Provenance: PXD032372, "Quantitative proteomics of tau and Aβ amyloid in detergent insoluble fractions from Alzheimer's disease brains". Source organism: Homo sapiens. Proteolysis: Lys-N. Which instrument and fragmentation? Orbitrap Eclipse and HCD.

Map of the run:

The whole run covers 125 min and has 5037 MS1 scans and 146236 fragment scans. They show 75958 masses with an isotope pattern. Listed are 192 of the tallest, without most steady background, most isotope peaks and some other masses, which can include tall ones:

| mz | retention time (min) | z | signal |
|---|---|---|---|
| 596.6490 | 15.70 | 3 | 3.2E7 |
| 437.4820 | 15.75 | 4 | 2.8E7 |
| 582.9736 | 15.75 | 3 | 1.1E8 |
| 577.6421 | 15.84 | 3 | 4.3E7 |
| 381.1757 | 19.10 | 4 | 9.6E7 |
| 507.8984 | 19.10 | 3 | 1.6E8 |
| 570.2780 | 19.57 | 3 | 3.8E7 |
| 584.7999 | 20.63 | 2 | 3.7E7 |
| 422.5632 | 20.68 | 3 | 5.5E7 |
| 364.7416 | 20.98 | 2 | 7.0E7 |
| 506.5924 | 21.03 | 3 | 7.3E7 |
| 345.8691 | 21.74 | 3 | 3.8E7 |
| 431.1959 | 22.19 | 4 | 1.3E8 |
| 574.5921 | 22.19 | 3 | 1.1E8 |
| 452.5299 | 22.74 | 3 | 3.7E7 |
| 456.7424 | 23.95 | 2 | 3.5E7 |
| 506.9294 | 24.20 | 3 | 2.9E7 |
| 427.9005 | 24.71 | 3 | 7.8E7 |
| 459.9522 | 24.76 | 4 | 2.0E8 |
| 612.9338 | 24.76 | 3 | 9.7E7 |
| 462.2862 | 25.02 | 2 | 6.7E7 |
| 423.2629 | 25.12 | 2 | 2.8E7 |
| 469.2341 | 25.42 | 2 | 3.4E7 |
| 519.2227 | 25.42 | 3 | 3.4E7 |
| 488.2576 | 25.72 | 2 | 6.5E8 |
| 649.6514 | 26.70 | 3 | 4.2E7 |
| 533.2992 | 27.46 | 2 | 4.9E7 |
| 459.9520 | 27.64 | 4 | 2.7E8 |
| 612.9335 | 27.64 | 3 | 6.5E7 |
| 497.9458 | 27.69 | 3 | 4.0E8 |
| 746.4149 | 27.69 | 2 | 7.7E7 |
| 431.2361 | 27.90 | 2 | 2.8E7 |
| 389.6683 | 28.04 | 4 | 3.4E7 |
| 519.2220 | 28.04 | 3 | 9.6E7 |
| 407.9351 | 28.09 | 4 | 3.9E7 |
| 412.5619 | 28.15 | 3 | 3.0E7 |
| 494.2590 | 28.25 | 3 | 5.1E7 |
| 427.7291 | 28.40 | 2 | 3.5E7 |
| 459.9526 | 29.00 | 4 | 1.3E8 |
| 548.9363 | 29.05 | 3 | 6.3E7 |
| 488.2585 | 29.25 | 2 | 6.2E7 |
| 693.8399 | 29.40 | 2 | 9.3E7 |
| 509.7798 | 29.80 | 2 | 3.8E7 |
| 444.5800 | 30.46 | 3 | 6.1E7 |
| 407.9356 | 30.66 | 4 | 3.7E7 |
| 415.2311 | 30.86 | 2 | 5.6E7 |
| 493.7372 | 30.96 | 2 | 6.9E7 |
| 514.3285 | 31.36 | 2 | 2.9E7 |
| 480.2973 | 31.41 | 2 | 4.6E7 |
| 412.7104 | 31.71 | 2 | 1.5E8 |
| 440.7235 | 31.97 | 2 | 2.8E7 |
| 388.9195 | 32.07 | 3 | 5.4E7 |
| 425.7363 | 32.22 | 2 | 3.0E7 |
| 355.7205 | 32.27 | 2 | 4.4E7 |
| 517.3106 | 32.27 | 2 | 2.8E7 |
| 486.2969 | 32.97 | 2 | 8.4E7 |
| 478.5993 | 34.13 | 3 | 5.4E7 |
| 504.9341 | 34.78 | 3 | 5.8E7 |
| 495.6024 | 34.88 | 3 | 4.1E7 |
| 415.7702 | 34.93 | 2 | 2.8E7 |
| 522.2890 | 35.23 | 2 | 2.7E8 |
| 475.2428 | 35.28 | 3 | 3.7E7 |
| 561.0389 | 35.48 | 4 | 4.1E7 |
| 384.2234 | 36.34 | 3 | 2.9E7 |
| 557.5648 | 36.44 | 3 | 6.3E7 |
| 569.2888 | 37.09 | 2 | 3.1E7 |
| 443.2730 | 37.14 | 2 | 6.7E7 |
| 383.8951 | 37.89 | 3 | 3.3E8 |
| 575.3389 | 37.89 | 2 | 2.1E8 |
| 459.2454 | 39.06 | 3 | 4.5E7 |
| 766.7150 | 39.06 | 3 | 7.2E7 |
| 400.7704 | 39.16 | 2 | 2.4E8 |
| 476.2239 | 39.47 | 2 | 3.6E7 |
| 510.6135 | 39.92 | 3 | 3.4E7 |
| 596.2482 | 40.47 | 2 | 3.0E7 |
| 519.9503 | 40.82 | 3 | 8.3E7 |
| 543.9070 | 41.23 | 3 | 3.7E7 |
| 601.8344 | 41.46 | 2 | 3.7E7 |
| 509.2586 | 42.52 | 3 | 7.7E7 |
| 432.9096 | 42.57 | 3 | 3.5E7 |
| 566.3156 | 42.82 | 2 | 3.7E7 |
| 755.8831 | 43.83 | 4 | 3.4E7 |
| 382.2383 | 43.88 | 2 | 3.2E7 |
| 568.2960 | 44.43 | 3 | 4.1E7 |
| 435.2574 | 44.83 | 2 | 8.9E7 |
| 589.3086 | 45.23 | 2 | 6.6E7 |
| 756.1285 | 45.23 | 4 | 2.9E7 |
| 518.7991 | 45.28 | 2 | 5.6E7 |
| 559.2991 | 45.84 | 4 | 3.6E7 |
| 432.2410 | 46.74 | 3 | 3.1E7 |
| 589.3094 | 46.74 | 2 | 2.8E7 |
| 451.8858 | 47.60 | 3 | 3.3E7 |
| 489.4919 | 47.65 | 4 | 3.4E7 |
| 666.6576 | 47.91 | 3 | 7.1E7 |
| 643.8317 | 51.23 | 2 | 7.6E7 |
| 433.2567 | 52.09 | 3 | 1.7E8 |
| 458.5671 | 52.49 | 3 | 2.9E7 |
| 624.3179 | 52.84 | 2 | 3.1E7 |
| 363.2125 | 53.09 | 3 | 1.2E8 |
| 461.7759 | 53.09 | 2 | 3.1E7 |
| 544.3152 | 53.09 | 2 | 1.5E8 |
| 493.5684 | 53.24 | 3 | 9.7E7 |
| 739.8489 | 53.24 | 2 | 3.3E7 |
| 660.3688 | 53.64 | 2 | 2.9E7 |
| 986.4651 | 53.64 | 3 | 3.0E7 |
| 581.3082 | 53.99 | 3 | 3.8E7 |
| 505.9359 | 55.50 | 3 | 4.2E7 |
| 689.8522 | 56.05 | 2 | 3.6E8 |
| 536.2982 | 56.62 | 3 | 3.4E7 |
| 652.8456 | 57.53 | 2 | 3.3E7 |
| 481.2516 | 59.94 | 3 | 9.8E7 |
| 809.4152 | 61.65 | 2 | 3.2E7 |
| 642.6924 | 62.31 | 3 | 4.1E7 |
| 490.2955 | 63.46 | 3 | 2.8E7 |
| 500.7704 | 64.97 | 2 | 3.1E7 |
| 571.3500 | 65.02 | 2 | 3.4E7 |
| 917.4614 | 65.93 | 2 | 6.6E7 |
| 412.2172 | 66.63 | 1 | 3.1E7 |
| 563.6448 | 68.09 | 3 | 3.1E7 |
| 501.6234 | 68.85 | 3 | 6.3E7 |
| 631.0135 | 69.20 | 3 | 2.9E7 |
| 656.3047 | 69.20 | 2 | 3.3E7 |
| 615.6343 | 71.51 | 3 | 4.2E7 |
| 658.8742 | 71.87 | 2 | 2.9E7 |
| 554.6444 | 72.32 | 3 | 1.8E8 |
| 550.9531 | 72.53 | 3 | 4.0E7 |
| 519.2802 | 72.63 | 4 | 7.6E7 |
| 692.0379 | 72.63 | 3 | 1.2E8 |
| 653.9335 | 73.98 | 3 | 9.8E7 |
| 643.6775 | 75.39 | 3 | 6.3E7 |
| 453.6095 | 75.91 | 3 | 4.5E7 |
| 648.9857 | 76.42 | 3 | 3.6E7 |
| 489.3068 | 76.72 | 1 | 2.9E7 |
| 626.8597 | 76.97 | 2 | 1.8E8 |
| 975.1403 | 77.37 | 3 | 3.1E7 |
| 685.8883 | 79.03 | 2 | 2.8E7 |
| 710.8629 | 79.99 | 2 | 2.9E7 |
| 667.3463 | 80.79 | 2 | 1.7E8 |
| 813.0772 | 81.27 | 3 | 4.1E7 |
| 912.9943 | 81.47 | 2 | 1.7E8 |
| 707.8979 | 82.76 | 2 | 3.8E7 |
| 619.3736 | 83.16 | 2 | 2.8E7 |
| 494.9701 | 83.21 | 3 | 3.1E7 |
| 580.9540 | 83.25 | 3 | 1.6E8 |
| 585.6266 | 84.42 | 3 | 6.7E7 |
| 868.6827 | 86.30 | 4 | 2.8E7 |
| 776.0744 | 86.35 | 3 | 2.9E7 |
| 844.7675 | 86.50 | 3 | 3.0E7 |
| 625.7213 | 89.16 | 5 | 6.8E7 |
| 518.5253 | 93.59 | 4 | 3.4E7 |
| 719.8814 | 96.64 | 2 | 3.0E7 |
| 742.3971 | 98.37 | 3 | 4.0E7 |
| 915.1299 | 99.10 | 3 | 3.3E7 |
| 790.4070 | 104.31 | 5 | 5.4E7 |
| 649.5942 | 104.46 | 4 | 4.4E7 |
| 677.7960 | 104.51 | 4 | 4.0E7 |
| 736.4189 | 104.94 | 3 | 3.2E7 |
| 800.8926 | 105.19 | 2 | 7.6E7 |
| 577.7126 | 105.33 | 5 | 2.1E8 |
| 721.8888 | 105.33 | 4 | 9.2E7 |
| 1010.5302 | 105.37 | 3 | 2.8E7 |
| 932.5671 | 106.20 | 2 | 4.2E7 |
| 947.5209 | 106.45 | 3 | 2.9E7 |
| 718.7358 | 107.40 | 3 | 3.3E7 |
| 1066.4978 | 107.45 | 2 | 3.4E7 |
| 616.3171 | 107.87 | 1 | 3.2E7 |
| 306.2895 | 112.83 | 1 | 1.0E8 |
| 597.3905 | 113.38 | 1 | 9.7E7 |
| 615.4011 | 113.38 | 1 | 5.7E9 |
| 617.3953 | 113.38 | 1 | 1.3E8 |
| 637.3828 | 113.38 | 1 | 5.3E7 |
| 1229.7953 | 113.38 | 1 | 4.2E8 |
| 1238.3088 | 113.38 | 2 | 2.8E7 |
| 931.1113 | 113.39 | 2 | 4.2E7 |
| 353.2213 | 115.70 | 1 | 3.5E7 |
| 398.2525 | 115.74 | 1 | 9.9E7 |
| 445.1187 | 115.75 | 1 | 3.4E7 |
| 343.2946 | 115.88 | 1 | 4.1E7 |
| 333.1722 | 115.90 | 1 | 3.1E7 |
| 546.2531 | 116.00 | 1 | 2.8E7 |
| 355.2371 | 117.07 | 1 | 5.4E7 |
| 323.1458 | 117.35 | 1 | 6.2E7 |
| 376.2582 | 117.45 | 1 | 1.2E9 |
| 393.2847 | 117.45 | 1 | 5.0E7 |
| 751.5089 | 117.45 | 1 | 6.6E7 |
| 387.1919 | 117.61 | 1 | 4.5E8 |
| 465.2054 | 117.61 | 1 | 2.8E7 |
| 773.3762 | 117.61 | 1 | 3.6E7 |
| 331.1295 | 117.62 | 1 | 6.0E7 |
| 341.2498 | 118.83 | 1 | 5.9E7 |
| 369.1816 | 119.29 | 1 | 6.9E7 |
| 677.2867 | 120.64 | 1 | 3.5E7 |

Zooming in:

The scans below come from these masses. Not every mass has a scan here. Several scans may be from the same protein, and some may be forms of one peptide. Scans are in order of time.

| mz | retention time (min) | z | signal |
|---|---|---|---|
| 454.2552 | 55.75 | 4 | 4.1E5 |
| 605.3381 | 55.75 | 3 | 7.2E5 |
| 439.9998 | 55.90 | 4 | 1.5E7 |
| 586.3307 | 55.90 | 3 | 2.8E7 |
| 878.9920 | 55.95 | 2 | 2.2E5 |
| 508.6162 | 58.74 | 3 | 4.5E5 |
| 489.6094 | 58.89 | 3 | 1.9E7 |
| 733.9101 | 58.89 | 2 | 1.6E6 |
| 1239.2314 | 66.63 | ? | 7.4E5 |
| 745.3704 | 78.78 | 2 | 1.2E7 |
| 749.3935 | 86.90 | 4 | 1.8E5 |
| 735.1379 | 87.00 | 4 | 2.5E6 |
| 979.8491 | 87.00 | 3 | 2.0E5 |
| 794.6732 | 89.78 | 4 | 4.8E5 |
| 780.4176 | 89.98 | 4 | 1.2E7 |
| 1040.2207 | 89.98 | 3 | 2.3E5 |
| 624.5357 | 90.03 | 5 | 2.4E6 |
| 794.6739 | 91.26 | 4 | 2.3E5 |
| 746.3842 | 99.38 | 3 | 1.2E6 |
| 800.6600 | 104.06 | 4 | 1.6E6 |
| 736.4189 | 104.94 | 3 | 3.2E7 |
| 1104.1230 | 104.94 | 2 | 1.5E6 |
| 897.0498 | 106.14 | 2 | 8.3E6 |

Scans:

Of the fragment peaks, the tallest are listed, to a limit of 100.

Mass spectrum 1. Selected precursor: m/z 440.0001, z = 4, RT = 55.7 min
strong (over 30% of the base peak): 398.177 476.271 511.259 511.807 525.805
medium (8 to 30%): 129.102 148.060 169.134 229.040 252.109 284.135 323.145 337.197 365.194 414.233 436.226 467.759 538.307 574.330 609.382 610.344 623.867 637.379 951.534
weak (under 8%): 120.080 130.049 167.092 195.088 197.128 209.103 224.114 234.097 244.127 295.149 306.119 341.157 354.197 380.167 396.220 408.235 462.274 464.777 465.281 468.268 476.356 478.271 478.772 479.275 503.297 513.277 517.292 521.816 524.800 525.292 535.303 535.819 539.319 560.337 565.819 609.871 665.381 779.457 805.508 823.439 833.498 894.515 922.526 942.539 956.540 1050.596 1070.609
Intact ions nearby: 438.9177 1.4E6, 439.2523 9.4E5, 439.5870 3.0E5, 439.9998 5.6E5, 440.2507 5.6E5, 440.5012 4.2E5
Suggested sequence: KGLDPARVNVPVIGGHAG 90%
Protein: Malate dehydrogenase, mitochondrial (MDH2, P40926)
Annotation: 167.092 int GH-CO; 169.134 int VP-CO; 195.088 int GH; 197.128 int VP; 209.103 int HA; 252.109 int GGH; 284.135 y3; 323.145 y4-H2O; 341.157 y4; 354.197 y8^2; 365.194 int IGGH; 396.220 b4-H2O; 398.177 y5; 414.233 b4; 467.759 b9-NH3^2; 476.271 b9^2; 511.259 y6; 517.292 b10-NH3^2; 525.805 b10^2; 538.307 int PARVN; 565.819 b11-NH3^2; 574.330 b11^2; 623.867 b12^2; 637.379 int PARVNV; 951.534 b9; 1050.596 b10

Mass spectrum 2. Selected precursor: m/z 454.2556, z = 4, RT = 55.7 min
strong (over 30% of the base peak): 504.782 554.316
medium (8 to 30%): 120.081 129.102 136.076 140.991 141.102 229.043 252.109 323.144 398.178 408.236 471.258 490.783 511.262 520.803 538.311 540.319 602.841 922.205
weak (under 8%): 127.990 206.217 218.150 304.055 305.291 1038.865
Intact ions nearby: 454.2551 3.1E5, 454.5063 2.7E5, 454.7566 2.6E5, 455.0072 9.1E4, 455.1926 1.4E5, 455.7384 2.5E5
Suggested sequence: KGLD[Carbamidomethyl]PARVNVPVIGGHAG 20% / [Carbamidomethyl]-KGLDPARVNVPVIGGHAG 10% / K[Carbamidomethyl]GLDPARVNVPVIGGHAG 5%
These differ only in where the modification sits.
Protein: Malate dehydrogenase, mitochondrial (MDH2, P40926), if the peptide is right
Annotation, assuming the first: 141.102 b3-H2O^2; 252.109 int GGH; 323.144 y4-H2O; 398.178 y5; 471.258 b4; 504.782 b9^2; 511.262 y6; 538.311 int PARVN; 554.316 b10^2; 602.841 b11^2

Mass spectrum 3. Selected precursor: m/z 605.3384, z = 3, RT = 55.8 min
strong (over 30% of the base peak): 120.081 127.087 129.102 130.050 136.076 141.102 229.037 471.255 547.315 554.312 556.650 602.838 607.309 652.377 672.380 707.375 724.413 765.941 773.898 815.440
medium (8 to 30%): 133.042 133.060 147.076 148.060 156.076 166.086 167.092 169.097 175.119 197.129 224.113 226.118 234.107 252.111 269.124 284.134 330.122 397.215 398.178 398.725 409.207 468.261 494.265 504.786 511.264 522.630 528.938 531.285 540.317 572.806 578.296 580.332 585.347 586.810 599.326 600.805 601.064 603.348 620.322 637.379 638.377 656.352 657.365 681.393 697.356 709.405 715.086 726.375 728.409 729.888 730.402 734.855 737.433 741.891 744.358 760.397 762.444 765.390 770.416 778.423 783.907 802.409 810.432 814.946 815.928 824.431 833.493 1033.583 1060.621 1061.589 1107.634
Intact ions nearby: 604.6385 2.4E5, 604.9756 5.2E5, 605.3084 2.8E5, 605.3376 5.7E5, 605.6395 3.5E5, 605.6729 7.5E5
Suggested sequence: [Carbamidomethyl]-KGLDPARVNVPVIGGHAG 30% / KGLD[Carbamidomethyl]PARVNVPVIGGHAG 25% / K[Carbamidomethyl]GLDPARVNVPVIGGHAG 15%
These differ only in where the modification sits.
Protein: Malate dehydrogenase, mitochondrial (MDH2, P40926), if the peptide is right
Annotation, assuming the first: 147.076 y2; 226.118 b2-NH3; 252.111 int GGH; 284.134 y3; 398.178 y5; 471.255 b4; 504.786 b9^2; 511.264 y6; 554.312 b10^2; 599.326 p-H2O^3; 602.838 b11^2; 637.379 int PARVNV; 652.377 b12^2; 672.380 y14^2; 707.375 y8; 729.888 y15^2; 737.433 b14^2; 765.941 b15^2; 778.423 b7-NH3; 814.946 y17^2; 1107.634 b10

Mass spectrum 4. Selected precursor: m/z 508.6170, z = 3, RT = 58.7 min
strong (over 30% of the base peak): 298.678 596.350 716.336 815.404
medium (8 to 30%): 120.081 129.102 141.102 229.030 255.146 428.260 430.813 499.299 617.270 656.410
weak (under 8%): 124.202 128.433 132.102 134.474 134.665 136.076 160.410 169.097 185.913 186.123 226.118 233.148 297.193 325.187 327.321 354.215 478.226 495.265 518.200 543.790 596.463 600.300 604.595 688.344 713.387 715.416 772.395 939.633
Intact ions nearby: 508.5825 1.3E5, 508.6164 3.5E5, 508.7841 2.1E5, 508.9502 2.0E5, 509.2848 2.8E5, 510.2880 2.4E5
Suggested sequence: KGC[Carbamidomethyl]D[Carbamidomethyl]VVVIPAGVPR 40% / K[Carbamidomethyl]GC[Carbamidomethyl]DVVVIPAGVPR 20% / [Carbamidomethyl]-KGC[Carbamidomethyl]DVVVIPAGVPR 10%
These differ only in where the modification sits.
Protein: Malate dehydrogenase, mitochondrial (MDH2, P40926), if the peptide is right
Annotation, assuming the first: 169.097 b2-NH3; 186.123 b2; 226.118 int PAG; 255.146 y2-NH3; 298.678 y6^2; 325.187 int PAGV; 354.215 y3-NH3; 428.260 y4; 499.299 y5; 518.200 b4; 596.350 y6; 617.270 b5; 688.344 a6; 716.336 b6; 815.404 b7

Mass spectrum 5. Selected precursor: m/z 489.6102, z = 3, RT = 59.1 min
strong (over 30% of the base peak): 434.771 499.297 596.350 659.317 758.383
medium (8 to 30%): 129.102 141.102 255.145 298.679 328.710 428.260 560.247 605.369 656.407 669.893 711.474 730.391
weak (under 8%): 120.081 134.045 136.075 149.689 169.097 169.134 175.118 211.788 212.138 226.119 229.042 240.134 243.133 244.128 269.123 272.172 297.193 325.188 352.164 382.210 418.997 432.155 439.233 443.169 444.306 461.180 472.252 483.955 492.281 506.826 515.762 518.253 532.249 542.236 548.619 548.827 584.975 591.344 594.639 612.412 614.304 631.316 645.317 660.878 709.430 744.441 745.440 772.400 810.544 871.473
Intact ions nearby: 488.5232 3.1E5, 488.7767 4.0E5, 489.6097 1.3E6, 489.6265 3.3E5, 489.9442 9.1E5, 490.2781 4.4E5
Suggested sequence: KGC[Carbamidomethyl]DVVVIPAGVPR 99%
Protein: Malate dehydrogenase, mitochondrial (MDH2, P40926)
Annotation: 169.097 b2-NH3; 175.118 y1; 226.119 int PAG; 255.145 y2-NH3; 272.172 y2; 298.679 y6^2; 325.188 int PAGV; 428.260 y4; 432.155 int GC[Carbamidomethyl]DV; 443.169 b4-H2O; 461.180 b4; 499.297 y5; 542.236 b5-H2O; 560.247 b5; 596.350 y6; 659.317 b6; 709.430 y7; 730.391 a7; 758.383 b7; 871.473 b8

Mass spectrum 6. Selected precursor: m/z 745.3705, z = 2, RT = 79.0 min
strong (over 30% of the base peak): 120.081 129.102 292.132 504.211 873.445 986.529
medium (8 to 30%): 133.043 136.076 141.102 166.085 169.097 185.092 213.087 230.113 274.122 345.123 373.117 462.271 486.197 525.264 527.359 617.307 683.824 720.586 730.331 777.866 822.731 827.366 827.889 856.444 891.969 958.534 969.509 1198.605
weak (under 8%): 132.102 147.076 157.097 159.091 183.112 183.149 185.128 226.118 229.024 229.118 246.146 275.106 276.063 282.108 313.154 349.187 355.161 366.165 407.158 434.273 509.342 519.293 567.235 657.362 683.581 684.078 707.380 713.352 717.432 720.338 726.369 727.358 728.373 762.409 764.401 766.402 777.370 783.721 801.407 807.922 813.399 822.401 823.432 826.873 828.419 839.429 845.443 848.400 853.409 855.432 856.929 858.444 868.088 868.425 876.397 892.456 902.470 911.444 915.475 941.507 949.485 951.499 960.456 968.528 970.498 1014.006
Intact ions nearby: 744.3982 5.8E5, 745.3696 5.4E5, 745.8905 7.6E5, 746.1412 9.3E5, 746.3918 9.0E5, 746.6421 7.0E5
Suggested sequence: KGYLGPEQLPDC[Carbamidomethyl]L 99%
Protein: Malate dehydrogenase, mitochondrial (MDH2, P40926)
Annotation: 132.102 y1; 133.043 imm(C(cam)); 136.076 imm(Y); 169.097 b2-NH3; 274.122 y2-H2O; 292.132 y2; 349.187 b3; 355.161 int PEQ; 373.117 int PDC[Carbamidomethyl]; 407.158 y3; 434.273 a4; 462.271 b4; 486.197 y4-H2O; 504.211 y4; 519.293 b5; 855.432 b8-H2O; 873.445 b8; 958.534 a9; 969.509 b9-NH3; 986.529 b9; 1198.605 b11

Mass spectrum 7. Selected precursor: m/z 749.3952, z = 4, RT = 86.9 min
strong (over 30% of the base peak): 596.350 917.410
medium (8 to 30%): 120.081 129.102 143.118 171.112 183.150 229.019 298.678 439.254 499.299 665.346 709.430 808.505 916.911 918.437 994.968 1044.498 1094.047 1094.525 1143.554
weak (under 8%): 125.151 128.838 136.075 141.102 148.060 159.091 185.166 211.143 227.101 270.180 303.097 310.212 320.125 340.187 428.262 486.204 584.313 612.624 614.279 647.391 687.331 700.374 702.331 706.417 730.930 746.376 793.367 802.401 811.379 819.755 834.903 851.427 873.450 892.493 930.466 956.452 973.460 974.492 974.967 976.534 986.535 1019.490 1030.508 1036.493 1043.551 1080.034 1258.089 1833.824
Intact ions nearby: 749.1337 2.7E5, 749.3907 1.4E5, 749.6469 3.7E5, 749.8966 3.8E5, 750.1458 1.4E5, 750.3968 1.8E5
Suggested sequence: KGYLGPE[Carbamidomethyl]QLPDC[Carbamidomethyl]LKGC[Carbamidomethyl]DVVVIPAGVPR 30%
Protein: Malate dehydrogenase, mitochondrial (MDH2, P40926), if the peptide is right
Annotation: 136.075 imm(Y); 143.118 int LG-CO; 171.112 int LG; 183.150 int LP-CO; 211.143 int LP; 298.678 y6^2; 310.212 int VIP; 428.262 y4; 486.204 int LPDC[Carbamidomethyl]; 499.299 y5; 596.350 y6; 709.430 y7; 802.401 b7; 808.505 y8; 930.466 b8; 994.968 b17^2; 1043.551 b9; 1044.498 b18^2; 1143.554 b20^2

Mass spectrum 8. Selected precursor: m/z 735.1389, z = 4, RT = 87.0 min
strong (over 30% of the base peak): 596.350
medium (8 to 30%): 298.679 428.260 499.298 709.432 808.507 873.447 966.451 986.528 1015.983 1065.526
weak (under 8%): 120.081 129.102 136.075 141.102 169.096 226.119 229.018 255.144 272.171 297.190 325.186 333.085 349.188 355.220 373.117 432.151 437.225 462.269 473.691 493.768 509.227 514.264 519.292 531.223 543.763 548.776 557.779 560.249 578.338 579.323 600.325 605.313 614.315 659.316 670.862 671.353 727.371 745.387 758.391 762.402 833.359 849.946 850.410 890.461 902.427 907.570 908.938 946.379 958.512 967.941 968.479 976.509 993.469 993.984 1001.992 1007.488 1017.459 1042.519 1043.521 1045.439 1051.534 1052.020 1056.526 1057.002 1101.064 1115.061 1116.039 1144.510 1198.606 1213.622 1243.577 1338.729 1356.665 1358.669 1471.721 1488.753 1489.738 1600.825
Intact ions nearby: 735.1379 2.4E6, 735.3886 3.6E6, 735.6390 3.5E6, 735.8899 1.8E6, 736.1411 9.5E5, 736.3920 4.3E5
Relative to scan 6, the neutral mass is about 1447.80 Da heavier. Shared peaks include scan 6's b3, b4, b5, b8, b9 and b11.
Suggested sequence: KGYLGPEQLPDC[Carbamidomethyl]LKGC[Carbamidomethyl]DVVVIPAGVPR 99%
Protein: Malate dehydrogenase, mitochondrial (MDH2, P40926)
Annotation: 136.075 imm(Y); 169.096 b2-NH3; 226.119 int PAG; 255.144 y2-NH3; 272.171 y2; 298.679 y6^2; 325.186 int PAGV; 333.085 int GC[Carbamidomethyl]D; 349.188 b3; 355.220 y7^2; 373.117 int PDC[Carbamidomethyl]; 428.260 y4; 432.151 int GC[Carbamidomethyl]DV; 437.225 b8^2; 462.269 b4; 493.768 b9^2; 499.298 y5; 519.292 b5; 579.323 y6-NH3; 596.350 y6; 709.432 y7; 727.371 b7-H2O; 745.387 b7; 808.507 y8; 873.447 b8; 907.570 y9; 908.938 b16^2; 966.451 b17^2; 976.509 y18^2; 986.528 b9; 1015.983 b18^2; 1057.002 b19-NH3^2; 1065.526 b19^2; 1115.061 b20^2; 1198.606 b11; 1338.729 y13; 1471.721 b13

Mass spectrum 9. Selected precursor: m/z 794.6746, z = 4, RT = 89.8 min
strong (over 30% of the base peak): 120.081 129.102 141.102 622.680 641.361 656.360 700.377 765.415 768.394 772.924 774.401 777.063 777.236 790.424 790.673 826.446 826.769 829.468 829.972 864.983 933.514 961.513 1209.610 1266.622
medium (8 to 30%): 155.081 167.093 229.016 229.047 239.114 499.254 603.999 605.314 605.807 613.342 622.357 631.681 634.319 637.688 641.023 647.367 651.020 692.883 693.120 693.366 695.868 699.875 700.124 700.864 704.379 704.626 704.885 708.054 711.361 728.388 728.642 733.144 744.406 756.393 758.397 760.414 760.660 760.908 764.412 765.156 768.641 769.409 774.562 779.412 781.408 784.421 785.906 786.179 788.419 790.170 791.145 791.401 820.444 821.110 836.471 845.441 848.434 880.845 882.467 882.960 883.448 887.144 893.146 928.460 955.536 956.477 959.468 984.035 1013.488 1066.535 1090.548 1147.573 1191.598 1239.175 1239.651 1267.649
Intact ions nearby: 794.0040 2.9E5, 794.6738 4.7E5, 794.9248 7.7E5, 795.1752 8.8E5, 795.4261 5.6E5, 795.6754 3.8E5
Suggested sequence: KNSPLVSRLTLYD[Carbamidomethyl]IAHTPGVAADLSHIET 30%
Protein: Malate dehydrogenase, mitochondrial (MDH2, P40926), if the peptide is right
Annotation: 499.254 y4; 605.314 y12^2; 622.357 b6-NH3; 622.680 b16^3; 656.360 b17^3; 764.412 b21^3; 772.924 b13^2; 790.170 p-H2O^4; 790.424 p-NH3^4; 790.673 p-NH3^4 iso1; 826.446 b23^3; 829.468 b14^2; 829.972 b14^2 iso1; 864.983 b15^2; 893.146 b25^3; 933.514 b16^2; 956.477 y9; 984.035 b17^2; 1147.573 y21^2; 1191.598 y12-H2O; 1209.610 y12; 1239.175 b23^2

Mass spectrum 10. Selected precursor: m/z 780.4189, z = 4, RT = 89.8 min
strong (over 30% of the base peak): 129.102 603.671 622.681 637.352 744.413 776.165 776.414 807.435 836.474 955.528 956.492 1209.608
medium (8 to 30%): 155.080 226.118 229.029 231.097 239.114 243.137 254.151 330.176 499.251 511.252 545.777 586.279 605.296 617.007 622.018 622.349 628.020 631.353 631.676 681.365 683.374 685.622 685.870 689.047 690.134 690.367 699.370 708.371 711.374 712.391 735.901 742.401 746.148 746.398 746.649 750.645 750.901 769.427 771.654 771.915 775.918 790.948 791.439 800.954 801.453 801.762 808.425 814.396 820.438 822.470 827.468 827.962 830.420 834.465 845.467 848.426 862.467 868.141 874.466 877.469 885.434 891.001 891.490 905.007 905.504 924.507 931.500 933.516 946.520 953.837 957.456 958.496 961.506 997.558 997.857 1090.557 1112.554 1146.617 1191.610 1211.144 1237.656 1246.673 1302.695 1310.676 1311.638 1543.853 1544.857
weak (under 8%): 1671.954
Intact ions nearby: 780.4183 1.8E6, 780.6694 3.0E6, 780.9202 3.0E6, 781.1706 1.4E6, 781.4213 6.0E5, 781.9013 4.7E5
Suggested sequence: KNSPLVSRLTLYDIAHTPGVAADLSHIET 90%
Protein: Malate dehydrogenase, mitochondrial (MDH2, P40926)
Annotation: 226.118 b2-NH3; 231.097 y2-H2O; 254.151 int PGV; 330.176 b3; 499.251 y4; 511.252 int PGVAAD; 586.279 y5; 603.671 b16^3; 622.349 b6-NH3; 637.352 b17^3; 681.365 y6-H2O; 699.370 y6; 735.901 b13-NH3^2; 744.413 b13^2; 746.398 y21^3; 775.918 p-H2O^4; 776.165 p-NH3^4; 776.414 p-NH3^4 iso1; 800.954 b14^2; 801.453 b14^2 iso1; 807.435 b23^3; 814.396 y7; 827.468 b15-H2O^2; 827.962 b15-NH3^2; 836.474 b15^2; 885.434 y8; 905.007 b16^2; 905.504 b16^2 iso1; 946.520 b17-H2O^2; 955.528 b17^2; 1112.554 y11; 1191.610 y12-H2O; 1209.608 y12; 1310.676 y13; 1671.954 b15

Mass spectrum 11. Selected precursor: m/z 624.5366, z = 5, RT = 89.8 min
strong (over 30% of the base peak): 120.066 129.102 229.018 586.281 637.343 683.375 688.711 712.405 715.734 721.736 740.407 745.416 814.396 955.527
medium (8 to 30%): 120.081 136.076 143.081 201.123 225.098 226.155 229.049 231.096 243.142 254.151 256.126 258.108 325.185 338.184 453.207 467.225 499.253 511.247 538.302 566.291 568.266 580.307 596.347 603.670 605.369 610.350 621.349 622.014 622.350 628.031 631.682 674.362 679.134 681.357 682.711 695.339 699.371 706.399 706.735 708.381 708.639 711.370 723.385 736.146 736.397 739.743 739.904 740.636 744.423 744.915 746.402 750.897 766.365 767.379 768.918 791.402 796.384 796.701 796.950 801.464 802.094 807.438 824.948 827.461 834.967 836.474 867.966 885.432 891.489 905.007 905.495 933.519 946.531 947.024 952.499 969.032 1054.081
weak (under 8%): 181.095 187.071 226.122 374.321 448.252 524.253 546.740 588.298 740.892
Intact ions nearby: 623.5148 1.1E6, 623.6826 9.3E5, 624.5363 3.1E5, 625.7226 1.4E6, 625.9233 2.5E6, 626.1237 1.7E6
Same neutral mass as scan 10, at another charge and at about the same time. The peaks in common include that scan's b16^3, b17^2, b23^3, y4, y5, y6, y7 and y8.
Suggested sequence: KNSPLVSRLTLYDIAHTPGVAADLSHIET 99%
Protein: Malate dehydrogenase, mitochondrial (MDH2, P40926)
Annotation: 120.066 y1; 136.076 imm(Y); 143.081 int AA; 187.071 int AD; 201.123 int LS; 225.098 int SH; 226.122 b2-NH3; 231.096 y2-H2O; 243.142 b2; 254.151 int PGV; 258.108 int AAD; 325.185 int PGVA; 338.184 int LSH; 453.207 int DLSH; 467.225 int SHIE; 499.253 y4; 568.266 y5-H2O; 586.281 y5; 603.670 b16^3; 605.369 b11^2; 622.350 b6-NH3; 681.357 y6-H2O; 688.711 b19^3; 699.371 y6; 721.736 b20^3; 744.423 b13^2; 745.416 b21^3; 796.384 y7-H2O; 807.438 b23^3; 814.396 y7; 827.461 b15-H2O^2; 836.474 b15^2; 885.432 y8; 905.007 b16^2; 946.531 b17-H2O^2; 947.024 b17-NH3^2; 955.527 b17^2

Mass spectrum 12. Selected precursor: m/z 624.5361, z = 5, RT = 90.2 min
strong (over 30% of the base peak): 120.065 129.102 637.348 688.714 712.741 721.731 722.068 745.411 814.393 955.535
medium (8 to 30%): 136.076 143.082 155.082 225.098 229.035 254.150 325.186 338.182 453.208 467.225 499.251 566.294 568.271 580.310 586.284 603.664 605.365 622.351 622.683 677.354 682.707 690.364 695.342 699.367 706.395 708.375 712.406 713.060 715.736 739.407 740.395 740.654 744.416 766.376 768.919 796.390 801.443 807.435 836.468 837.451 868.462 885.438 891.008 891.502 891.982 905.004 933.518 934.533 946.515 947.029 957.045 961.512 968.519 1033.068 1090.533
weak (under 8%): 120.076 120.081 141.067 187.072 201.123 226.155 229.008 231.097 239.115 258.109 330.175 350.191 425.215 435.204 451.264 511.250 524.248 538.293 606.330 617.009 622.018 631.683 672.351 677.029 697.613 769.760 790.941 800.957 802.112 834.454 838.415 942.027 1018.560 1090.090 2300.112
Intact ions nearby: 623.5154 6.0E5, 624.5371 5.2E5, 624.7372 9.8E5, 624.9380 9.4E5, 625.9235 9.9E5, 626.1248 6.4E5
The same neutral mass as scan 10, in a different charge state and at about the same time. Recurring here: scan 10's b17^2, b17^3, b23^3, y4, y5, y6, y7 and y8.
Suggested sequence: KNSPLVSRLTLYDIAHTPGVAADLSHIET 99%
Protein: Malate dehydrogenase, mitochondrial (MDH2, P40926)
Annotation: 120.065 y1; 136.076 imm(Y); 143.082 int AA; 155.082 int PG; 187.072 int AD; 201.123 int LS; 225.098 int SH; 231.097 y2-H2O; 239.115 int HT; 254.150 int PGV; 258.109 int AAD; 325.186 int PGVA; 330.175 b3; 338.182 int LSH; 350.191 y6^2; 451.264 int LSHI; 453.208 int DLSH; 467.225 int SHIE; 499.251 y4; 511.250 int PGVAAD; 568.271 y5-H2O; 586.284 y5; 603.664 b16^3; 605.365 b11^2; 622.351 b6-NH3; 637.348 b17^3; 688.714 b19^3; 699.367 y6; 721.731 b20^3; 722.068 b20^3 iso1; 744.416 b13^2; 745.411 b21^3; 796.390 y7-H2O; 800.957 b14^2; 807.435 b23^3; 814.393 y7; 836.468 b15^2; 885.438 y8; 905.004 b16^2; 946.515 b17-H2O^2; 947.029 b17-NH3^2; 955.535 b17^2

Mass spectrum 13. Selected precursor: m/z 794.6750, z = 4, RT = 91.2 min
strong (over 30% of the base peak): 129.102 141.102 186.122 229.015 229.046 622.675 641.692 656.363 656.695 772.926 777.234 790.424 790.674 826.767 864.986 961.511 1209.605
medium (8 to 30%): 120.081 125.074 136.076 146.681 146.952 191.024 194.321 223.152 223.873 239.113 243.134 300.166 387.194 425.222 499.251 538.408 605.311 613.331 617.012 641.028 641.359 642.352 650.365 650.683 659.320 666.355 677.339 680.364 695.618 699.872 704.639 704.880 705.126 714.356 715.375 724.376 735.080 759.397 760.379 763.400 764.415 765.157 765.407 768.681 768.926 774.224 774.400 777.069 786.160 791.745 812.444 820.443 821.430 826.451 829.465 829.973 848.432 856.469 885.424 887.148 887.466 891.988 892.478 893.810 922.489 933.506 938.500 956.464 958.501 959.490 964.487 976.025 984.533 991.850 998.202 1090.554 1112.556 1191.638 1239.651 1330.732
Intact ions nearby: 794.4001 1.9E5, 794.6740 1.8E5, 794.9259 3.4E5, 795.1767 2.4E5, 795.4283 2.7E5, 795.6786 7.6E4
Suggested sequence: K[Carbamidomethyl]NSPLVSRLTLYDIAHTPGVAADLSHIET 25% / [Carbamidomethyl]-KNSPLVSRLTLYDIAHTPGVAADLSHIET 10%
These differ only in where the modification sits.
Protein: Malate dehydrogenase, mitochondrial (MDH2, P40926), if the peptide is right
Annotation, assuming the first: 136.076 imm(Y); 300.166 b2; 387.194 b3; 499.251 y4; 605.311 y12^2; 622.675 b16^3; 656.363 b17^3; 656.695 b17^3 iso1; 724.376 y14^2; 764.415 b21^3; 772.926 b13^2; 790.424 p-NH3^4; 790.674 p-NH3^4 iso1; 826.451 b23^3; 829.465 b14^2; 829.973 b14^2 iso1; 856.469 b15-NH3^2; 864.986 b15^2; 885.424 y8; 933.506 b16^2; 956.464 y9; 1112.556 y11; 1209.605 y12; 1330.732 b25-NH3^2

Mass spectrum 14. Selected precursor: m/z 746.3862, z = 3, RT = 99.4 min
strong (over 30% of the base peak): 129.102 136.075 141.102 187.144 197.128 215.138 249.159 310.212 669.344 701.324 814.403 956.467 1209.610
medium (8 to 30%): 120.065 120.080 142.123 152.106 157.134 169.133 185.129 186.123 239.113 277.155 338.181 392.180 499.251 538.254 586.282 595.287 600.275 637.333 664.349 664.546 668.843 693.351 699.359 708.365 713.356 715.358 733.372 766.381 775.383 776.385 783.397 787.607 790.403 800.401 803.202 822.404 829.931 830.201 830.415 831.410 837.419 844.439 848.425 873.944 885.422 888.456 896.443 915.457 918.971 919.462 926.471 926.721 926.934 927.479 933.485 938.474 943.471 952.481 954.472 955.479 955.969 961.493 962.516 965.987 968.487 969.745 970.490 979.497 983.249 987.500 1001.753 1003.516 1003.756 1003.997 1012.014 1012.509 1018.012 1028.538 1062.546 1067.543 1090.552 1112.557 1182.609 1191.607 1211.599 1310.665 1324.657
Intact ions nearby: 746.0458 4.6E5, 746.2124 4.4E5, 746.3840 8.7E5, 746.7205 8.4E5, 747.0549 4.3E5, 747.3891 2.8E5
Against scan 12, the neutral mass is about 881.51 Da lighter. Recurring here: that scan's y1, y4, y5, y6, y7 and y8.
Suggested sequence: LTLYDIAHTPGVAADLSHIET 99%
Protein: Malate dehydrogenase, mitochondrial (MDH2, P40926)
Annotation: 120.065 y1; 136.075 imm(Y); 187.144 a2; 197.128 b2-H2O; 215.138 b2; 310.212 b3-H2O; 338.181 int LSH; 392.180 int LYD; 499.251 y4; 586.282 y5; 699.359 y6; 715.358 y14-H2O^2; 814.403 y7; 873.944 y17^2; 885.422 y8; 927.479 b8; 938.474 b18^2; 955.479 y18^2; 956.467 y9; 1012.014 y19^2; 1012.509 y19^2 iso1; 1028.538 b9; 1062.546 y20^2; 1112.557 y11; 1182.609 b11; 1191.607 y12-H2O; 1209.610 y12; 1310.665 y13

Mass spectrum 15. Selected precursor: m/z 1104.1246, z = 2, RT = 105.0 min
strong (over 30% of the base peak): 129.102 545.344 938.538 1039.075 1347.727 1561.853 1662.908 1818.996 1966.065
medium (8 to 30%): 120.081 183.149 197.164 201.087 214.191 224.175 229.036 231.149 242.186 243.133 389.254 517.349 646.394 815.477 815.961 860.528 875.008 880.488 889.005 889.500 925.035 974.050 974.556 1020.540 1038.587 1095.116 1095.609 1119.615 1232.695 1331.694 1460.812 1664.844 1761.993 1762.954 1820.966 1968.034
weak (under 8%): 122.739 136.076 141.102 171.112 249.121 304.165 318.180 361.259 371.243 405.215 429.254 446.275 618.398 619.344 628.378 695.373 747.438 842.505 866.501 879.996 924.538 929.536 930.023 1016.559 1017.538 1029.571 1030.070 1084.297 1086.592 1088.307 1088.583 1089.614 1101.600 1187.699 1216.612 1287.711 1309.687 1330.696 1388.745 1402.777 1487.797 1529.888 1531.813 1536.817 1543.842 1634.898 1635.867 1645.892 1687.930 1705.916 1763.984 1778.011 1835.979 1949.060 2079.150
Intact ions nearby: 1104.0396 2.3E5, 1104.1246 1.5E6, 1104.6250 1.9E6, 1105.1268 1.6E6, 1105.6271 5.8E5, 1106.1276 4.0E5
Suggested sequence: KIFGVTTLDIVRANTFVAEL 99%
Protein: Malate dehydrogenase, mitochondrial (MDH2, P40926)
Annotation: 120.081 imm(F); 171.112 int VA; 201.087 int AE; 214.191 a2; 224.175 b2-H2O; 242.186 b2; 243.133 y2-H2O; 249.121 int TF; 304.165 int FGV; 318.180 int IFG; 361.259 a3; 371.243 b3-H2O; 389.254 b3; 405.215 int FGVT; 429.254 b4-NH3; 446.275 b4; 517.349 a5; 545.344 b5; 618.398 a6; 628.378 b6-H2O; 646.394 b6; 747.438 b7; 815.477 b15^2; 842.505 b8-H2O; 860.528 b8; 879.996 b16-H2O^2; 880.488 b16-NH3^2; 889.005 b16^2; 889.500 b16^2 iso1; 929.536 b17-H2O^2; 930.023 b17-NH3^2; 938.538 b17^2; 974.050 b18^2; 974.556 b18^2 iso1; 1020.540 y9; 1029.571 b19-H2O^2; 1030.070 b19-NH3^2; 1038.587 b19^2; 1095.116 p-H2O^2; 1095.609 p-NH3^2; 1101.600 y10-H2O; 1119.615 y10; 1187.699 b11; 1232.695 y11; 1330.696 y12-NH3; 1347.727 y12; 1460.812 y13; 1543.842 y14-H2O; 1561.853 y14; 1645.892 y15-NH3; 1662.908 y15; 1761.993 y16; 1818.996 y17; 1949.060 y18-NH3; 1966.065 y18; 2079.150 y19

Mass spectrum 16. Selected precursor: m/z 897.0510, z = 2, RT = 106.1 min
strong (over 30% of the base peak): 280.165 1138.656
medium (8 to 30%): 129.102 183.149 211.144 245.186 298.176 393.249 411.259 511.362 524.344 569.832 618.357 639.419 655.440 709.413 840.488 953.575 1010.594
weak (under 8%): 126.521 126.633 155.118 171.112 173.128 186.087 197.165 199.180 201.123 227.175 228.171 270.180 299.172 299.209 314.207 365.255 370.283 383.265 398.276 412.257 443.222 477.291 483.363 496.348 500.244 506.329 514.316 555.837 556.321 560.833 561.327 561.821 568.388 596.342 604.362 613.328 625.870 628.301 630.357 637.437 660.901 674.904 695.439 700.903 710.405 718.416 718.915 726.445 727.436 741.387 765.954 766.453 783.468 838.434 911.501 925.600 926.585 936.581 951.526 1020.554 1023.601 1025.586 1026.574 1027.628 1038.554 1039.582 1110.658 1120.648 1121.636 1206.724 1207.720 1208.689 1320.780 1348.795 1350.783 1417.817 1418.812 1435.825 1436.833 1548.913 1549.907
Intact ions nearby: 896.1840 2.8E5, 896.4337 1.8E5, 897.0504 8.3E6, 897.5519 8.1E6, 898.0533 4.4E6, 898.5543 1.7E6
Suggested sequence: KVAVLGASGGIGQPLSLLL 99%
Protein: Malate dehydrogenase, mitochondrial (MDH2, P40926)
Annotation: 171.112 int VA; 173.128 int LS-CO; 186.087 int GQ; 201.123 int LS; 211.144 b2-NH3; 227.175 y2-H2O; 228.171 b2; 245.186 y2; 270.180 int VAV; 280.165 int PLS-H2O; 298.176 int PLS; 299.172 int IGQ; 299.209 b3; 314.207 int LSL; 370.283 a4; 383.265 int VAVL; 398.276 b4; 411.259 int PLSL; 477.291 b11^2; 483.363 a5; 511.362 b5; 524.344 int PLSLL; 560.833 b13-H2O^2; 561.327 b13-NH3^2; 568.388 b6; 569.832 b13^2; 618.357 b14^2; 637.437 y6-H2O; 639.419 b7; 655.440 y6; 674.904 b15^2; 709.413 b8-NH3; 718.416 b16^2; 718.915 b16^2 iso1; 726.445 b8; 765.954 b17-H2O^2; 766.453 b9-NH3; 783.468 b9; 840.488 b10; 936.581 y9-NH3; 953.575 b11; 1010.594 b12; 1110.658 a13; 1120.648 b13-H2O; 1121.636 b13-NH3; 1138.656 b13; 1207.720 y13-H2O; 1208.689 y13-NH3; 1348.795 b15; 1417.817 b16-H2O; 1418.812 b16-NH3; 1435.825 b16; 1436.833 b16 iso1; 1548.913 b17; 1549.907 b17 iso1

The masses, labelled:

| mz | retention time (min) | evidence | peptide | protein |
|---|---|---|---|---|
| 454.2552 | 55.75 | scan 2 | KGLD[Carbamidomethyl]PARVNVPVIGGHAG (only a guess) | MDH2, if the peptide is right |
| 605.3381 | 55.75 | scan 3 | [Carbamidomethyl]-KGLDPARVNVPVIGGHAG (only a guess) | MDH2, if the peptide is right |
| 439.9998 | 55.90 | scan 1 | KGLDPARVNVPVIGGHAG | MDH2 |
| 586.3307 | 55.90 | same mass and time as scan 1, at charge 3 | KGLDPARVNVPVIGGHAG | MDH2 |
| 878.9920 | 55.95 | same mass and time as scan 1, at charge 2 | KGLDPARVNVPVIGGHAG | MDH2 |
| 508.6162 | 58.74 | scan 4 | KGC[Carbamidomethyl]D[Carbamidomethyl]VVVIPAGVPR (only a guess) | MDH2, if the peptide is right |
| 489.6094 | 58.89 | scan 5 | KGC[Carbamidomethyl]DVVVIPAGVPR | MDH2 |
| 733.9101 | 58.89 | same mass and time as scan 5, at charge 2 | KGC[Carbamidomethyl]DVVVIPAGVPR | MDH2 |
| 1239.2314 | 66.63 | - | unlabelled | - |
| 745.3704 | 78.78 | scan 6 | KGYLGPEQLPDC[Carbamidomethyl]L | MDH2 |
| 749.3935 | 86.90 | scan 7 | KGYLGPE[Carbamidomethyl]QLPDC[Carbamidomethyl]LKGC[Carbamidomethyl]DVVVIPAGVPR (only a guess) | MDH2, if the peptide is right |
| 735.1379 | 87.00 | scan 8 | KGYLGPEQLPDC[Carbamidomethyl]LKGC[Carbamidomethyl]DVVVIPAGVPR | MDH2 |
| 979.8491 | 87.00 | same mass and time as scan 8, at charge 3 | KGYLGPEQLPDC[Carbamidomethyl]LKGC[Carbamidomethyl]DVVVIPAGVPR | MDH2 |
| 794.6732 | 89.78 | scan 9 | KNSPLVSRLTLYD[Carbamidomethyl]IAHTPGVAADLSHIET (only a guess) | MDH2, if the peptide is right |
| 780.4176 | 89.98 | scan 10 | KNSPLVSRLTLYDIAHTPGVAADLSHIET | MDH2 |
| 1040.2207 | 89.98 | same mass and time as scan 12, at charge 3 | KNSPLVSRLTLYDIAHTPGVAADLSHIET | MDH2 |
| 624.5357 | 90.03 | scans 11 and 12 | KNSPLVSRLTLYDIAHTPGVAADLSHIET | MDH2 |
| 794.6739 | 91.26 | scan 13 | K[Carbamidomethyl]NSPLVSRLTLYDIAHTPGVAADLSHIET (only a guess) | MDH2, if the peptide is right |
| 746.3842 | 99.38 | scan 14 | LTLYDIAHTPGVAADLSHIET | MDH2 |
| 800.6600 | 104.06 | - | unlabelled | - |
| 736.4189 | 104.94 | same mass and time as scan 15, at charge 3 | KIFGVTTLDIVRANTFVAEL | MDH2 |
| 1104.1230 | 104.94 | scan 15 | KIFGVTTLDIVRANTFVAEL | MDH2 |
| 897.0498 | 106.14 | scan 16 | KVAVLGASGGIGQPLSLLL | MDH2 |

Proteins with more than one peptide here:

- Scans 1, 5, 6, 8, 10, 11, 12, 14, 15 and 16: 8 peptides of Malate dehydrogenase, mitochondrial (MDH2, P40926). These scans cover residues 26-73, 78-104 and 165-202 of its 338 residues. Scans 2, 3, 4, 7, 9 and 13 may belong here too.